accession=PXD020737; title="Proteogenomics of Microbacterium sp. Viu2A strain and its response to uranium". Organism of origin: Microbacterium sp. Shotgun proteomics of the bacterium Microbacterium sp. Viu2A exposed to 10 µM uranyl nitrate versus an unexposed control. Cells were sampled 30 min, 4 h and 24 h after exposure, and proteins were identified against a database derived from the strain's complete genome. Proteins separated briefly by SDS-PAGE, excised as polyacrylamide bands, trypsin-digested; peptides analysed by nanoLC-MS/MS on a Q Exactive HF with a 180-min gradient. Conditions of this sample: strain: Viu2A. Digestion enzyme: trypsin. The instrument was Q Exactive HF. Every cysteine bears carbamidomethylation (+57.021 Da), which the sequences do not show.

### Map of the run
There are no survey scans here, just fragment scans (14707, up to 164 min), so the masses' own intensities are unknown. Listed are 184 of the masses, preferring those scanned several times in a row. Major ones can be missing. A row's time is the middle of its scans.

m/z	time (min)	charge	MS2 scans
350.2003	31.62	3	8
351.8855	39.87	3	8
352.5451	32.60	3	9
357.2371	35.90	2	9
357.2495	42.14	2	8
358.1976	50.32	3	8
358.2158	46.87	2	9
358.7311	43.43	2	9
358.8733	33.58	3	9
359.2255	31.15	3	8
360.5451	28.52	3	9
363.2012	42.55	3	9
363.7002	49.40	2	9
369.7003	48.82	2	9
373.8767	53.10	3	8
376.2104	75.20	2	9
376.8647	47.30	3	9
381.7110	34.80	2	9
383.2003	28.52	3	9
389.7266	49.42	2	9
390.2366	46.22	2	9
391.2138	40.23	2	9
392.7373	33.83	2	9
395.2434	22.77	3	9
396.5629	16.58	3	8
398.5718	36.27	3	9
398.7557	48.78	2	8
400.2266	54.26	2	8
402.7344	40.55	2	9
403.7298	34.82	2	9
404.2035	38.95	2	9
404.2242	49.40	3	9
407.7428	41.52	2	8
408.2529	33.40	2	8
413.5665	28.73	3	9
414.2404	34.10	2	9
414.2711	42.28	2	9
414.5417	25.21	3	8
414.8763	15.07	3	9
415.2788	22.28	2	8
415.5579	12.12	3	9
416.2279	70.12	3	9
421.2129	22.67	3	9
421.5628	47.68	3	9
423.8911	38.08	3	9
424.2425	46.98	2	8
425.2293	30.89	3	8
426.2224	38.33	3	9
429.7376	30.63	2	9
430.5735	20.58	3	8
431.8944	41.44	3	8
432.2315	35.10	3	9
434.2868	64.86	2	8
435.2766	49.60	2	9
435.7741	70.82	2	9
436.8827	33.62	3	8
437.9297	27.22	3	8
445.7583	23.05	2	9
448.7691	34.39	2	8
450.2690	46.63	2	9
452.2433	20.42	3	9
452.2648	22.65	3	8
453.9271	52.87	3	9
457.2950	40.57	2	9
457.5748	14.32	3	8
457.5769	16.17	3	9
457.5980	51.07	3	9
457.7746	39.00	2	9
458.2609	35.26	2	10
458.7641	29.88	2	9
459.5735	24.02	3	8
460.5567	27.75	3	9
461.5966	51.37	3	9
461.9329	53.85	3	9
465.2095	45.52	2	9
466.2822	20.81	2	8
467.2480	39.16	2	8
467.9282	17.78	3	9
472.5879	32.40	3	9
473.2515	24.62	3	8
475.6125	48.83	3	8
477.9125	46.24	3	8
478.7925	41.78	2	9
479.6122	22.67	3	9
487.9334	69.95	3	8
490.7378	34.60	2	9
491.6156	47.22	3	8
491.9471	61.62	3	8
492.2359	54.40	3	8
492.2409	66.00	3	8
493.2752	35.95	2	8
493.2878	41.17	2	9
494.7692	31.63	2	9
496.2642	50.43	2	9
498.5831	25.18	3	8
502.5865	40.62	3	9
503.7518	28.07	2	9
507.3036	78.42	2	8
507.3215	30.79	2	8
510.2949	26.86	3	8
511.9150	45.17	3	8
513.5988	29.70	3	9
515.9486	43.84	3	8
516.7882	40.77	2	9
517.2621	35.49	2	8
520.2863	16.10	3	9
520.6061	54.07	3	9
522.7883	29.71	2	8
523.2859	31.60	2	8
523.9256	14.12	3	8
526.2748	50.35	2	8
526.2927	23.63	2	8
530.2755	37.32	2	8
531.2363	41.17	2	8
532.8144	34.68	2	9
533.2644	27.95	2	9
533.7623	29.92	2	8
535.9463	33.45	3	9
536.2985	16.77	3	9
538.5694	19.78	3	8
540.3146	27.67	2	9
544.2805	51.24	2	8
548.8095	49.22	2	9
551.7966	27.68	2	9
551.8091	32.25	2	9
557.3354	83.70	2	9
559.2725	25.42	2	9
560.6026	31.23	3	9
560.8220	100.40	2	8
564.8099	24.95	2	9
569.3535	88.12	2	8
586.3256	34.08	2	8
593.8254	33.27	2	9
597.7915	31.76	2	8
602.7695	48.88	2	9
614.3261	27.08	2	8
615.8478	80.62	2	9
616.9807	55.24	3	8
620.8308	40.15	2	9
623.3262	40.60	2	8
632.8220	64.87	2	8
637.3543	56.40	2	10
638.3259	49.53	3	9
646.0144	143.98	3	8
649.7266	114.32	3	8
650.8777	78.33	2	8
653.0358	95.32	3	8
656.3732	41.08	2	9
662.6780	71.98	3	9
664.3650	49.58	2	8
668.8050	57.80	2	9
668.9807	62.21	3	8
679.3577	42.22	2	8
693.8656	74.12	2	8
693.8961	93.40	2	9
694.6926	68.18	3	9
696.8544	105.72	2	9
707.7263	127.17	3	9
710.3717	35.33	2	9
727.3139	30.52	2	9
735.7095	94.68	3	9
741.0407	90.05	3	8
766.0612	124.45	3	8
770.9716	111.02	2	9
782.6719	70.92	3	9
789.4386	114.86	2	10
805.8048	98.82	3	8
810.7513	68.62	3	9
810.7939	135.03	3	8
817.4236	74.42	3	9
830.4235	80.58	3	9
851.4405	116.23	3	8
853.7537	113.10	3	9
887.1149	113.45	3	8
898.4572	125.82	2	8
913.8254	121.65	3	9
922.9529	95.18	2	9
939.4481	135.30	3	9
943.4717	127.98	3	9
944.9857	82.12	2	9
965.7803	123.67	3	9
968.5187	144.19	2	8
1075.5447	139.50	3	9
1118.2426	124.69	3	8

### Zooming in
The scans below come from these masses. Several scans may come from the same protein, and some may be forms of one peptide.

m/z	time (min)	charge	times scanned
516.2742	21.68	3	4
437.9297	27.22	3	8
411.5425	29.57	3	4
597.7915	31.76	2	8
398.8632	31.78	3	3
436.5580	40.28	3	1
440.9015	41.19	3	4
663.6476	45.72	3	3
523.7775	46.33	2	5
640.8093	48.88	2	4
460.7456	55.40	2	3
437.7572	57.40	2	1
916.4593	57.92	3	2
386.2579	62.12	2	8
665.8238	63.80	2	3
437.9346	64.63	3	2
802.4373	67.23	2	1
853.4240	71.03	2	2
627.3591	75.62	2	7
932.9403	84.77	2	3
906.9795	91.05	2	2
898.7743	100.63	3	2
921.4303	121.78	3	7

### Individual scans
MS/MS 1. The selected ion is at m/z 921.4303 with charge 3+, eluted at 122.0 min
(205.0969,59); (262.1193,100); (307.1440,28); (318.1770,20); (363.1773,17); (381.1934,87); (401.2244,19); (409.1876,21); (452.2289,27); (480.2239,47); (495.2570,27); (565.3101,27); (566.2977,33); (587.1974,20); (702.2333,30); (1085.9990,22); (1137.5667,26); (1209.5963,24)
Rank 1: GFGFIAPDDGSDDLFAHYSAIAGSGFK - 0.60
Ion assignments:
205.0969 b2
262.1193 b3
381.1934 a4
409.1876 b4
495.2570 y5
566.2977 y6
587.1974 int. PDDGSD
1137.5667 y11

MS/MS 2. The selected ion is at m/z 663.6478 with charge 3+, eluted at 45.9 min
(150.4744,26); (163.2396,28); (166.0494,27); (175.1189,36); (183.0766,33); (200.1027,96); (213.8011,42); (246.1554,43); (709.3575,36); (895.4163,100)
Rank 1: AQGEADALRSQAEAESEAR - 0.60
Ion assignments:
175.1189 y1
183.0766 b2-NH3
200.1027 b2
246.1554 y2
709.3575 y13^2+
895.4163 y17^2+

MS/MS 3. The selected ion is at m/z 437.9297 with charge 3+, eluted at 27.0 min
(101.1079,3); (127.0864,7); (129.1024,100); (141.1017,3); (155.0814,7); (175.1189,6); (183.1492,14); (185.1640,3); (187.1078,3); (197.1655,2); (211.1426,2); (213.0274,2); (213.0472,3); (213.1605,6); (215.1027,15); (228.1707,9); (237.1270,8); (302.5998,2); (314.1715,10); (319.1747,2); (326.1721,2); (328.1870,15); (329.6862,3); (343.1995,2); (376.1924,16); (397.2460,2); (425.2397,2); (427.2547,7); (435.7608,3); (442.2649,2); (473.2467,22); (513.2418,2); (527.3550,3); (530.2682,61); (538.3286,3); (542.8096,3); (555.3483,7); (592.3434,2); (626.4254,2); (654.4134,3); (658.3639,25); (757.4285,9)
Rank 1: KVDVLVKGPGSGR - 0.99
Ion assignments:
101.1079 a1
127.0864 int. GP-CO
155.0814 int. GP
175.1189 y1
185.1640 int. VL-CO
187.1078 int. VD-CO
211.1426 b2-NH3
213.1605 int. VL
215.1027 int. VD
228.1707 b2
237.1270 y5^2+
314.1715 int. VDV
319.1747 y3
326.1721 b3-NH3
328.1870 int. DVL
329.6862 y7^2+
343.1995 b3
376.1924 y4
425.2397 b4-NH3
427.2547 int. VDVL
435.7608 y9^2+
442.2649 b4
473.2467 y5
513.2418 y6-NH3
527.3550 a5
530.2682 y6
538.3286 b5-NH3
542.8096 y11^2+
555.3483 b5
592.3434 y12^2+
626.4254 a6
654.4134 b6
658.3639 y7
757.4285 y8

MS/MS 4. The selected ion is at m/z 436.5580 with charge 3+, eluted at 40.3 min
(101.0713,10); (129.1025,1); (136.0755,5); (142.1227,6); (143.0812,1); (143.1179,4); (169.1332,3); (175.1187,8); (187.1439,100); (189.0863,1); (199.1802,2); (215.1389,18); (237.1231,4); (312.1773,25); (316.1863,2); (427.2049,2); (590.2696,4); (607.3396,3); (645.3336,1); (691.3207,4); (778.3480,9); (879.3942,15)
Rank 1: TITLTSTYDHR - 0.99
Ion assignments:
136.0755 imm Y
175.1187 y1
187.1439 a2
189.0863 int. TS
215.1389 b2
312.1773 y2
316.1863 b3
427.2049 y3
590.2696 y4
691.3207 y5
778.3480 y6
879.3942 y7

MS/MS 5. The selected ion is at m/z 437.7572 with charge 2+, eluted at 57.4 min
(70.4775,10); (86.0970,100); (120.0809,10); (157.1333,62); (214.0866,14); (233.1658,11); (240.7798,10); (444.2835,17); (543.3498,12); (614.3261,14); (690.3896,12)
Rank 1: ALM(ox)VPSIK - 0.90
Ion assignments:
86.0970 imm L/I
157.1333 a2
444.2835 y4
543.3498 y5
690.3896 y6

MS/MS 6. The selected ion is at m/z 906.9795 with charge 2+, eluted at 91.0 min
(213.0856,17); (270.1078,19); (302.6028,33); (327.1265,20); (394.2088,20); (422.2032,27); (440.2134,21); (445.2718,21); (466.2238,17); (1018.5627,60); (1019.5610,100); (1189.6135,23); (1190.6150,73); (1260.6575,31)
Rank 1: LGGPDLAGNPTLFDAVQK - 0.90
Ion assignments:
270.1078 int. GPD
422.2032 b5-H2O
440.2134 b5
445.2718 y4
1018.5627 y9
1189.6135 y11
1260.6575 y12

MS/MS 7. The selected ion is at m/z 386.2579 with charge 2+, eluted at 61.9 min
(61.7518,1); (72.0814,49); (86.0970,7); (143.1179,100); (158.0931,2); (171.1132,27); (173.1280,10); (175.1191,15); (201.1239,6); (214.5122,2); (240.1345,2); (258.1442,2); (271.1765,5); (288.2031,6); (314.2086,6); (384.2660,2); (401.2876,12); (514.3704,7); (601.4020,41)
Rank 1: AVSLLLR - 0.99
Ion assignments:
72.0814 imm V
86.0970 imm L/I
143.1179 a2
158.0931 y1-NH3
171.1132 b2
173.1280 int. SL-CO
175.1191 y1
201.1239 int. SL
240.1345 b3-H2O
258.1442 b3
271.1765 y2-NH3
288.2031 y2
314.2086 int. SLL
384.2660 y3-NH3
401.2876 y3
514.3704 y4
601.4020 y5

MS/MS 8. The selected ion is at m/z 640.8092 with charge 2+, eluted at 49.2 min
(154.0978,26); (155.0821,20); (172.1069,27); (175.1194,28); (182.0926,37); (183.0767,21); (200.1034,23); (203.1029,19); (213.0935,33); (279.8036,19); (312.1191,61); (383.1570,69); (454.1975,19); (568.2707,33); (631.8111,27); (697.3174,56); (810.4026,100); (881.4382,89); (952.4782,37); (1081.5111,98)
Rank 1: QAEAALEEYTR - 0.99
Ion assignments:
172.1069 a2
175.1194 y1
182.0926 b2-H2O
183.0767 b2-NH3
200.1034 b2
312.1191 b3-NH3
383.1570 b4-NH3
454.1975 b5-NH3
568.2707 y4
631.8111 parent-H2O^2+
697.3174 y5
810.4026 y6
881.4382 y7
952.4782 y8
1081.5111 y9

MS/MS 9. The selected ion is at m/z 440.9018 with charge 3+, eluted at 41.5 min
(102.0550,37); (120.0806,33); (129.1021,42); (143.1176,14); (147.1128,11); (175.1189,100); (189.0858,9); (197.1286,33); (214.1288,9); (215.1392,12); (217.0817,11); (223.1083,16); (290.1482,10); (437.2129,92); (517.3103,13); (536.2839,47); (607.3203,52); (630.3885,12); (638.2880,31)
Rank 1: AKAAGVSEAVFDR - 0.90
Ion assignments:
102.0550 imm E
120.0806 imm F
175.1189 y1
189.0858 int. SE-CO
217.0817 int. SE
290.1482 y2
437.2129 y3
536.2839 y4
607.3203 y5

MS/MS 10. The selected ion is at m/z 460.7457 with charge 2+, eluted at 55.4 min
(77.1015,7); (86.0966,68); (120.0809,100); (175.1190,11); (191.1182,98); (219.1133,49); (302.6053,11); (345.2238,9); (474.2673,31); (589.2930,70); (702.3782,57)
Rank 1: AFIDEVAR - 0.99
Ion assignments:
86.0966 imm L/I
120.0809 imm F
175.1190 y1
191.1182 a2
219.1133 b2
345.2238 y3
474.2673 y4
589.2930 y5
702.3782 y6

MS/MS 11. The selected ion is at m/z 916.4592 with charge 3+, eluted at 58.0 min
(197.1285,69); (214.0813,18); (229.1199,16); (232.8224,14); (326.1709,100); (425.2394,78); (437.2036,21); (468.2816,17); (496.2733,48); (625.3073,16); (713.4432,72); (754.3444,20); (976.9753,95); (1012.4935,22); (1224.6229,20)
Rank 1: AVEPVEVAPAPTSNADEANGDAPLTRR - 0.60
Ion assignments:
197.1285 int. PV
229.1199 int. VE
326.1709 int. VEP
425.2394 int. VEPV
468.2816 a5
496.2733 b5
625.3073 b6
713.4432 y6
976.9753 y19^2+
1012.4935 y20^2+
1224.6229 y24^2+

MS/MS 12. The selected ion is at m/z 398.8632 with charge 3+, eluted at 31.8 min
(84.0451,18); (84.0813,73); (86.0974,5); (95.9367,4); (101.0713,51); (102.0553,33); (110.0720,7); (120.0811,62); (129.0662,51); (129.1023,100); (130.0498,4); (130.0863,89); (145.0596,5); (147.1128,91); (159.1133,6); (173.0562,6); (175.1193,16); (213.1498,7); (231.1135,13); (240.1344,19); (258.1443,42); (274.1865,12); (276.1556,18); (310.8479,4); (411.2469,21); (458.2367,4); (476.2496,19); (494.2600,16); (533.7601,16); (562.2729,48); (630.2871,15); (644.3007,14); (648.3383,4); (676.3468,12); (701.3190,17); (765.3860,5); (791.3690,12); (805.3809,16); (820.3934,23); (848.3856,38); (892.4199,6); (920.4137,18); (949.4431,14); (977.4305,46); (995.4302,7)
Rank 1: AGDSVRDAFEK - 0.99
Ion assignments:
84.0451 imm E-H2O
84.0813 imm K-NH3
101.0713 a2
102.0553 imm E
120.0811 imm F
129.0662 b2
129.1023 y1-H2O
130.0863 y1-NH3
145.0596 int. GD-CO
147.1128 y1
173.0562 int. GD
258.1443 y2-H2O
276.1556 y2
458.2367 int. DSVR
476.2496 y8^2+
494.2600 y4
533.7601 y9^2+
562.2729 y10^2+
701.3190 b7
765.3860 y6

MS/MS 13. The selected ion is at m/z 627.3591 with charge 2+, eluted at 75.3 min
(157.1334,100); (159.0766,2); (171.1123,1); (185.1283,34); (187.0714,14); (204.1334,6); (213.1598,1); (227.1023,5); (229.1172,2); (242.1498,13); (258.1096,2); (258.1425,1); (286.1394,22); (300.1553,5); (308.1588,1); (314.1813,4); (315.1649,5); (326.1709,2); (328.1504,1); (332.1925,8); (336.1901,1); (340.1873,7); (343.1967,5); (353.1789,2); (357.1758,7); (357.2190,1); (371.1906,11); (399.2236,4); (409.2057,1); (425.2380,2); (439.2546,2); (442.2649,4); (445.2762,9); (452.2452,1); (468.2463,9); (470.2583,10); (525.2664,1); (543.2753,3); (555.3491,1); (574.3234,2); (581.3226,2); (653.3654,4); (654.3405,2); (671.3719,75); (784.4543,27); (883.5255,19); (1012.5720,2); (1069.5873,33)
Rank 1: AIGEVLPELQGK - 0.99
Ion assignments:
157.1334 a2
159.0766 int. GE-CO
171.1123 int. IG
185.1283 b2
187.0714 int. GE
204.1334 y2
213.1598 int. VL
227.1023 int. PE
229.1172 int. EV
242.1498 b3
286.1394 int. GEV
300.1553 int. IGE
314.1813 y3-H2O
315.1649 y3-NH3
332.1925 y3
336.1901 y6^2+
340.1873 int. LPE
343.1967 a4
353.1789 b4-H2O
371.1906 b4
399.2236 int. IGEV
439.2546 int. EVLP
442.2649 y8^2+
445.2762 y4
452.2452 b5-H2O
468.2463 int. PELQ
470.2583 b5
525.2664 int. PELQG
574.3234 y5
653.3654 y6-H2O
654.3405 y6-NH3
671.3719 y6
784.4543 y7
883.5255 y8
1012.5720 y9
1069.5873 y10

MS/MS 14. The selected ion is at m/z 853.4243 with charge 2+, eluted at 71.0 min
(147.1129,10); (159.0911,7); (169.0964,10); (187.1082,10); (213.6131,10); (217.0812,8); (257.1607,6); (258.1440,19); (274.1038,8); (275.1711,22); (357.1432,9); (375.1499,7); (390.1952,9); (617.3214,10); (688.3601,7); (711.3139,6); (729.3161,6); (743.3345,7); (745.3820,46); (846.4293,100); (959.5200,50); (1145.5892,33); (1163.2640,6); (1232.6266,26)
Rank 1: VSEGTSWITGANIDQK - 0.99
Ion assignments:
147.1129 y1
159.0911 imm W
169.0964 b2-H2O
187.1082 b2
217.0812 int. SE
257.1607 y2-H2O
258.1440 y2-NH3
274.1038 int. SEG
275.1711 y2
375.1499 int. SEGT
390.1952 y3
617.3214 y5
688.3601 y6
729.3161 b7-H2O
745.3820 y7
846.4293 y8
959.5200 y9
1145.5892 y10
1232.6266 y11

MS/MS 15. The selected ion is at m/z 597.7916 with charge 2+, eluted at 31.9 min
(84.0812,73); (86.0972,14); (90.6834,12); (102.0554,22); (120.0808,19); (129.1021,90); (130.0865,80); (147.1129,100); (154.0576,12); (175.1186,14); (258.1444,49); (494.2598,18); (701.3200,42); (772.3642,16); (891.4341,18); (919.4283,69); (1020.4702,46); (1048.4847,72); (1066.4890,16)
The same neutral mass as scan 12, at another charge and at about the same time. Recurring here: scan 12's b7, y1 and y4.
Rank 1: AGDSVRDAFEK - 0.90
Ion assignments:
84.0812 imm K-NH3
102.0554 imm E
120.0808 imm F
129.1021 y1-H2O
130.0865 y1-NH3
147.1129 y1
258.1444 y2-H2O
494.2598 y4
701.3200 b7
772.3642 b8
891.4341 a9
919.4283 b9
1020.4702 a10
1048.4847 b10

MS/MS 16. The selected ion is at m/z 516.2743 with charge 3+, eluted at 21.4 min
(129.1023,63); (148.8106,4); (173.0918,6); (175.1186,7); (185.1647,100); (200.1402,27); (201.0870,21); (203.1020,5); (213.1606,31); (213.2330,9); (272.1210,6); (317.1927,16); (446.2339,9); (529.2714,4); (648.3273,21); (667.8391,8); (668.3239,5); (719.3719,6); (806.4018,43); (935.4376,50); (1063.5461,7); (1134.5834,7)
Rank 1: IVAEAKESATTEAAR - 0.99
Ion assignments:
173.0918 int. AT
175.1186 y1
185.1647 a2
200.1402 int. AK
201.0870 int. AE
203.1020 int. TT
213.1606 b2
317.1927 y3
446.2339 y4
529.2714 y5-H2O
648.3273 y6
667.8391 y13^2+
719.3719 y7
806.4018 y8
935.4376 y9
1063.5461 y10
1134.5834 y11

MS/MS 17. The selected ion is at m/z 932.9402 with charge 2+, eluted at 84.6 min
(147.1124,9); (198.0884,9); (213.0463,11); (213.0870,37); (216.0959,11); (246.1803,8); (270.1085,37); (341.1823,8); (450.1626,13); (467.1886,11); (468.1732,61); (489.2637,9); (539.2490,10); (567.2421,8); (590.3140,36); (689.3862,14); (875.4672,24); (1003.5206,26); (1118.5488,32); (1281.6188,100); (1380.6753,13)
Rank 1: QSGPDVYDQWVTNEVK - 0.99
Ion assignments:
147.1124 y1
198.0884 b2-H2O
213.0870 int. PD
216.0959 b2
246.1803 y2
270.1085 int. GPD
467.1886 b5-H2O
468.1732 b5-NH3
489.2637 y4
567.2421 b6-NH3
590.3140 y5
689.3862 y6
875.4672 y7
1003.5206 y8
1118.5488 y9
1281.6188 y10
1380.6753 y11

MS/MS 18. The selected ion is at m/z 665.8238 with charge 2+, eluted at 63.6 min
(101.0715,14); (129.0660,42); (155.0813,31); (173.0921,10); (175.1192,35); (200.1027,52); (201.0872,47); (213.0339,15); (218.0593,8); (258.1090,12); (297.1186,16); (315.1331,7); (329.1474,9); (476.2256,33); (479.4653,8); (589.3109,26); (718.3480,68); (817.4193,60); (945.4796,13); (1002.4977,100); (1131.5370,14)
Rank 1: GAAEGQVELWDR - 0.99
Ion assignments:
101.0715 a2
129.0660 b2
173.0921 int. AE-CO
175.1192 y1
200.1027 b3
201.0872 int. AE
258.1090 int. AEG
329.1474 b4
476.2256 y3
589.3109 y4
718.3480 y5
817.4193 y6
945.4796 y7
1002.4977 y8
1131.5370 y9

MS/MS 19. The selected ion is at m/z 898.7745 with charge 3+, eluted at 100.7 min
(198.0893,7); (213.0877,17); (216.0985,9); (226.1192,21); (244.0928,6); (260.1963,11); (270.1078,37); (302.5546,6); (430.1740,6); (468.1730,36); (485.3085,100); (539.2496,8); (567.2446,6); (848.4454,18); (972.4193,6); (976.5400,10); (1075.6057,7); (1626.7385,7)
Relative to scan 17, this peptide measures about 829.44 Da heavier. The peaks in common include that scan's b2. Shifted by that mass: that scan's y1 to 976.5400 (y8 here), y2 to 1075.6057 (y9 here).
Rank 1: QSGPDVYDQWVTNEVKFTDPQIK - 0.90
Ion assignments:
198.0893 b2-H2O
213.0877 int. PD
216.0985 b2
226.1192 int. PQ
244.0928 int. DQ
260.1963 y2
270.1078 int. GPD
468.1730 b5-NH3
485.3085 y4
567.2446 b6-NH3
848.4454 y7
972.4193 b9-H2O
976.5400 y8
1075.6057 y9

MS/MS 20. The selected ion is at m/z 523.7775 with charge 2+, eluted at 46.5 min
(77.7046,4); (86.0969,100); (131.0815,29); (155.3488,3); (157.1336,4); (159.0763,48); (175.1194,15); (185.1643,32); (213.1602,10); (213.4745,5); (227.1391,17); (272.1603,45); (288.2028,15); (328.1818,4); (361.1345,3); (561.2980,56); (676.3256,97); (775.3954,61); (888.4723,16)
Rank 1: SALVDGSELR - 0.99
Ion assignments:
86.0969 imm L/I
131.0815 a2
159.0763 b2
175.1194 y1
185.1643 int. LV-CO
213.1602 int. LV
272.1603 b3
288.2028 y2
561.2980 y5
676.3256 y6
775.3954 y7
888.4723 y8

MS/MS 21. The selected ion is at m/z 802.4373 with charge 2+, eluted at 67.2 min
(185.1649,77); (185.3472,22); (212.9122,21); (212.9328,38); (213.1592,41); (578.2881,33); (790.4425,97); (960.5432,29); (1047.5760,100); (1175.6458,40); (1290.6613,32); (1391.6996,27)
Rank 1: VLTDGASGILVSQTSR - 0.90
Ion assignments:
185.1649 a2
213.1592 b2
578.2881 y5
790.4425 y7
960.5432 y9
1047.5760 y10
1290.6613 y13
1391.6996 y14

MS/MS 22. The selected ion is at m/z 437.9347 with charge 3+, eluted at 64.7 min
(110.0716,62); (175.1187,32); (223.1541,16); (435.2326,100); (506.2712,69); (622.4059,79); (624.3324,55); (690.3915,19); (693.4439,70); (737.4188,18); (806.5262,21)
Rank 1: IRPAIAALAPYR - 0.90
Ion assignments:
175.1187 y1
435.2326 y3
506.2712 y4
622.4059 b6
690.3915 y6
693.4439 b7
806.5262 b8

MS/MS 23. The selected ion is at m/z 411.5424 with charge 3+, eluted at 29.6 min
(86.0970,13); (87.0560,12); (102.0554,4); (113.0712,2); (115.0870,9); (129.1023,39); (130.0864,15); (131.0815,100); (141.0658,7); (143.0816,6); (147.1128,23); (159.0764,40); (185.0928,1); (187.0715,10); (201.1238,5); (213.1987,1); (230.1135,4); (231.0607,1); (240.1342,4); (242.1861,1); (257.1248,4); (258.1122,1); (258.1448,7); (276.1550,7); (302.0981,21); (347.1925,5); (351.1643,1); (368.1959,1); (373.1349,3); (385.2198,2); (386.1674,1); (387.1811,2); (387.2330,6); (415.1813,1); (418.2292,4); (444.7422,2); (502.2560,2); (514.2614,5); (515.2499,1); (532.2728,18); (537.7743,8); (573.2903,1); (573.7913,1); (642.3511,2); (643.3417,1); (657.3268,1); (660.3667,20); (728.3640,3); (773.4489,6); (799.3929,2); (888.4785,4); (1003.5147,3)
Rank 1: SAADDIKNAAEK - 0.99
Ion assignments:
86.0970 imm L/I
87.0560 imm N
102.0554 imm E
115.0870 int. AA-CO
129.1023 y1-H2O
130.0864 y1-NH3
131.0815 a2
141.0658 b2-H2O
143.0816 int. AA
147.1128 y1
159.0764 b2
187.0715 int. AD
230.1135 b3
231.0607 int. DD
242.1861 int. IK
257.1248 int. NAA
258.1448 y2-H2O
276.1550 y2
302.0981 int. ADD
347.1925 y3
373.1349 int. AADD
385.2198 int. KNAA
386.1674 int. NAAE
387.2330 y7^2+
415.1813 int. ADDI
418.2292 y4
444.7422 y8^2+
502.2560 y9^2+
514.2614 y5-H2O
515.2499 y5-NH3
532.2728 y5
537.7743 y10^2+
573.2903 y11^2+
573.7913 y11^2+ isotope
642.3511 y6-H2O
643.3417 y6-NH3
660.3667 y6
773.4489 y7
888.4785 y8

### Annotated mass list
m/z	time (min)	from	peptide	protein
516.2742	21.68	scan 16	IVAEAKESATTEAAR	F0F1 ATP synthase subunit B (A0ACD4B1V9)
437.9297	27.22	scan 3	KVDVLVKGPGSGR	rpsK
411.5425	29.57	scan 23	SAADDIKNAAEK	CsbD family protein (A0ACD4B4J5)
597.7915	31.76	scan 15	AGDSVRDAFEK	CsbD family protein (A0ACD4B4J5)
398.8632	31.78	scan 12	AGDSVRDAFEK	CsbD family protein (A0ACD4B4J5)
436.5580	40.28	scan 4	TITLTSTYDHR	Multifunctional oxoglutarate decarboxylase/oxoglutarate dehydrogenase thiamine pyrophosphate-binding subunit/dihydrolipoyllysine-residue succinyltransferase subunit (A0AAD3ZZE2)
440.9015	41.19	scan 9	AKAAGVSEAVFDR	rplR
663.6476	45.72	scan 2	AQGEADALRSQAEAESEAR (uncertain)	Flotillin (A0A4Y4BDU8), if the peptide is right
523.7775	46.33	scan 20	SALVDGSELR	FHA domain-containing protein (A0ACD4B9E2)
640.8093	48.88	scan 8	QAEAALEEYTR	F0F1 ATP synthase subunit B (A0ACD4B1V9)
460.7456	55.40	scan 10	AFIDEVAR	Flagellar biosynthesis protein (A0AAD4A0D7)
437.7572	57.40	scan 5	ALM(ox)VPSIK	Multifunctional oxoglutarate decarboxylase/oxoglutarate dehydrogenase thiamine pyrophosphate-binding subunit/dihydrolipoyllysine-residue succinyltransferase subunit (A0AAD3ZZE2)
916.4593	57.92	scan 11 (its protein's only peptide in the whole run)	AVEPVEVAPAPTSNADEANGDAPLTRR (uncertain)	Uncharacterized protein (A0AAD4A032), if the peptide is right (rests on one peptide)
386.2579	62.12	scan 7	AVSLLLR	atpA
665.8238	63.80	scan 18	GAAEGQVELWDR	proS
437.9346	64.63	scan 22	IRPAIAALAPYR	pat
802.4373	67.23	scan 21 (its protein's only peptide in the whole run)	VLTDGASGILVSQTSR	Sugar phosphate nucleotidyltransferase (A0ACD4B9V6) (rests on one peptide)
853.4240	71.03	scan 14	VSEGTSWITGANIDQK	proS
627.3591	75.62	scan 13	AIGEVLPELQGK	gap
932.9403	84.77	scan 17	QSGPDVYDQWVTNEVK	Extracellular solute-binding protein (A0AAJ5V9D1)
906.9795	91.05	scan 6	LGGPDLAGNPTLFDAVQK	Probable transcriptional regulatory protein F6W70_08635 (A0A4Y4BB00)
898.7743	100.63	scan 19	QSGPDVYDQWVTNEVKFTDPQIK	Extracellular solute-binding protein (A0AAJ5V9D1)
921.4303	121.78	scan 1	GFGFIAPDDGSDDLFAHYSAIAGSGFK (uncertain)	Cold-shock protein (A0ACD4B760), if the peptide is right

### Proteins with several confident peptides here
- Scans 4 and 5: 2 peptides of Multifunctional oxoglutarate decarboxylase/oxoglutarate dehydrogenase thiamine pyrophosphate-binding subunit/dihydrolipoyllysine-residue succinyltransferase subunit (F6W70_06085, A0AAD3ZZE2, Microbacterium maritypicum). These scans cover residues 227-234 and 322-332 of its 1228 residues.
- Scans 8 and 16: 2 peptides of F0F1 ATP synthase subunit B (NMQ05_10740, A0ACD4B1V9, Microbacterium maritypicum). These scans cover residues 72-82 and 105-119 of its 184 residues.
- Scans 12, 15 and 23: 2 peptides of CsbD family protein (NMQ05_15320, A0ACD4B4J5, Microbacterium maritypicum). These scans cover residues 2-13 and 58-68 of its 68 residues.
- Scans 14 and 18: 2 peptides of Proline--tRNA ligase (proS, A0AAJ5SJN9, Microbacterium maritypicum). These scans cover residues 371-386 and 554-565 of its 585 residues.
- Scans 17 and 19: 2 peptides of Extracellular solute-binding protein (PWF71_13310, A0AAJ5V9D1, Microbacterium maritypicum). These scans cover residues 220-242 of its 438 residues.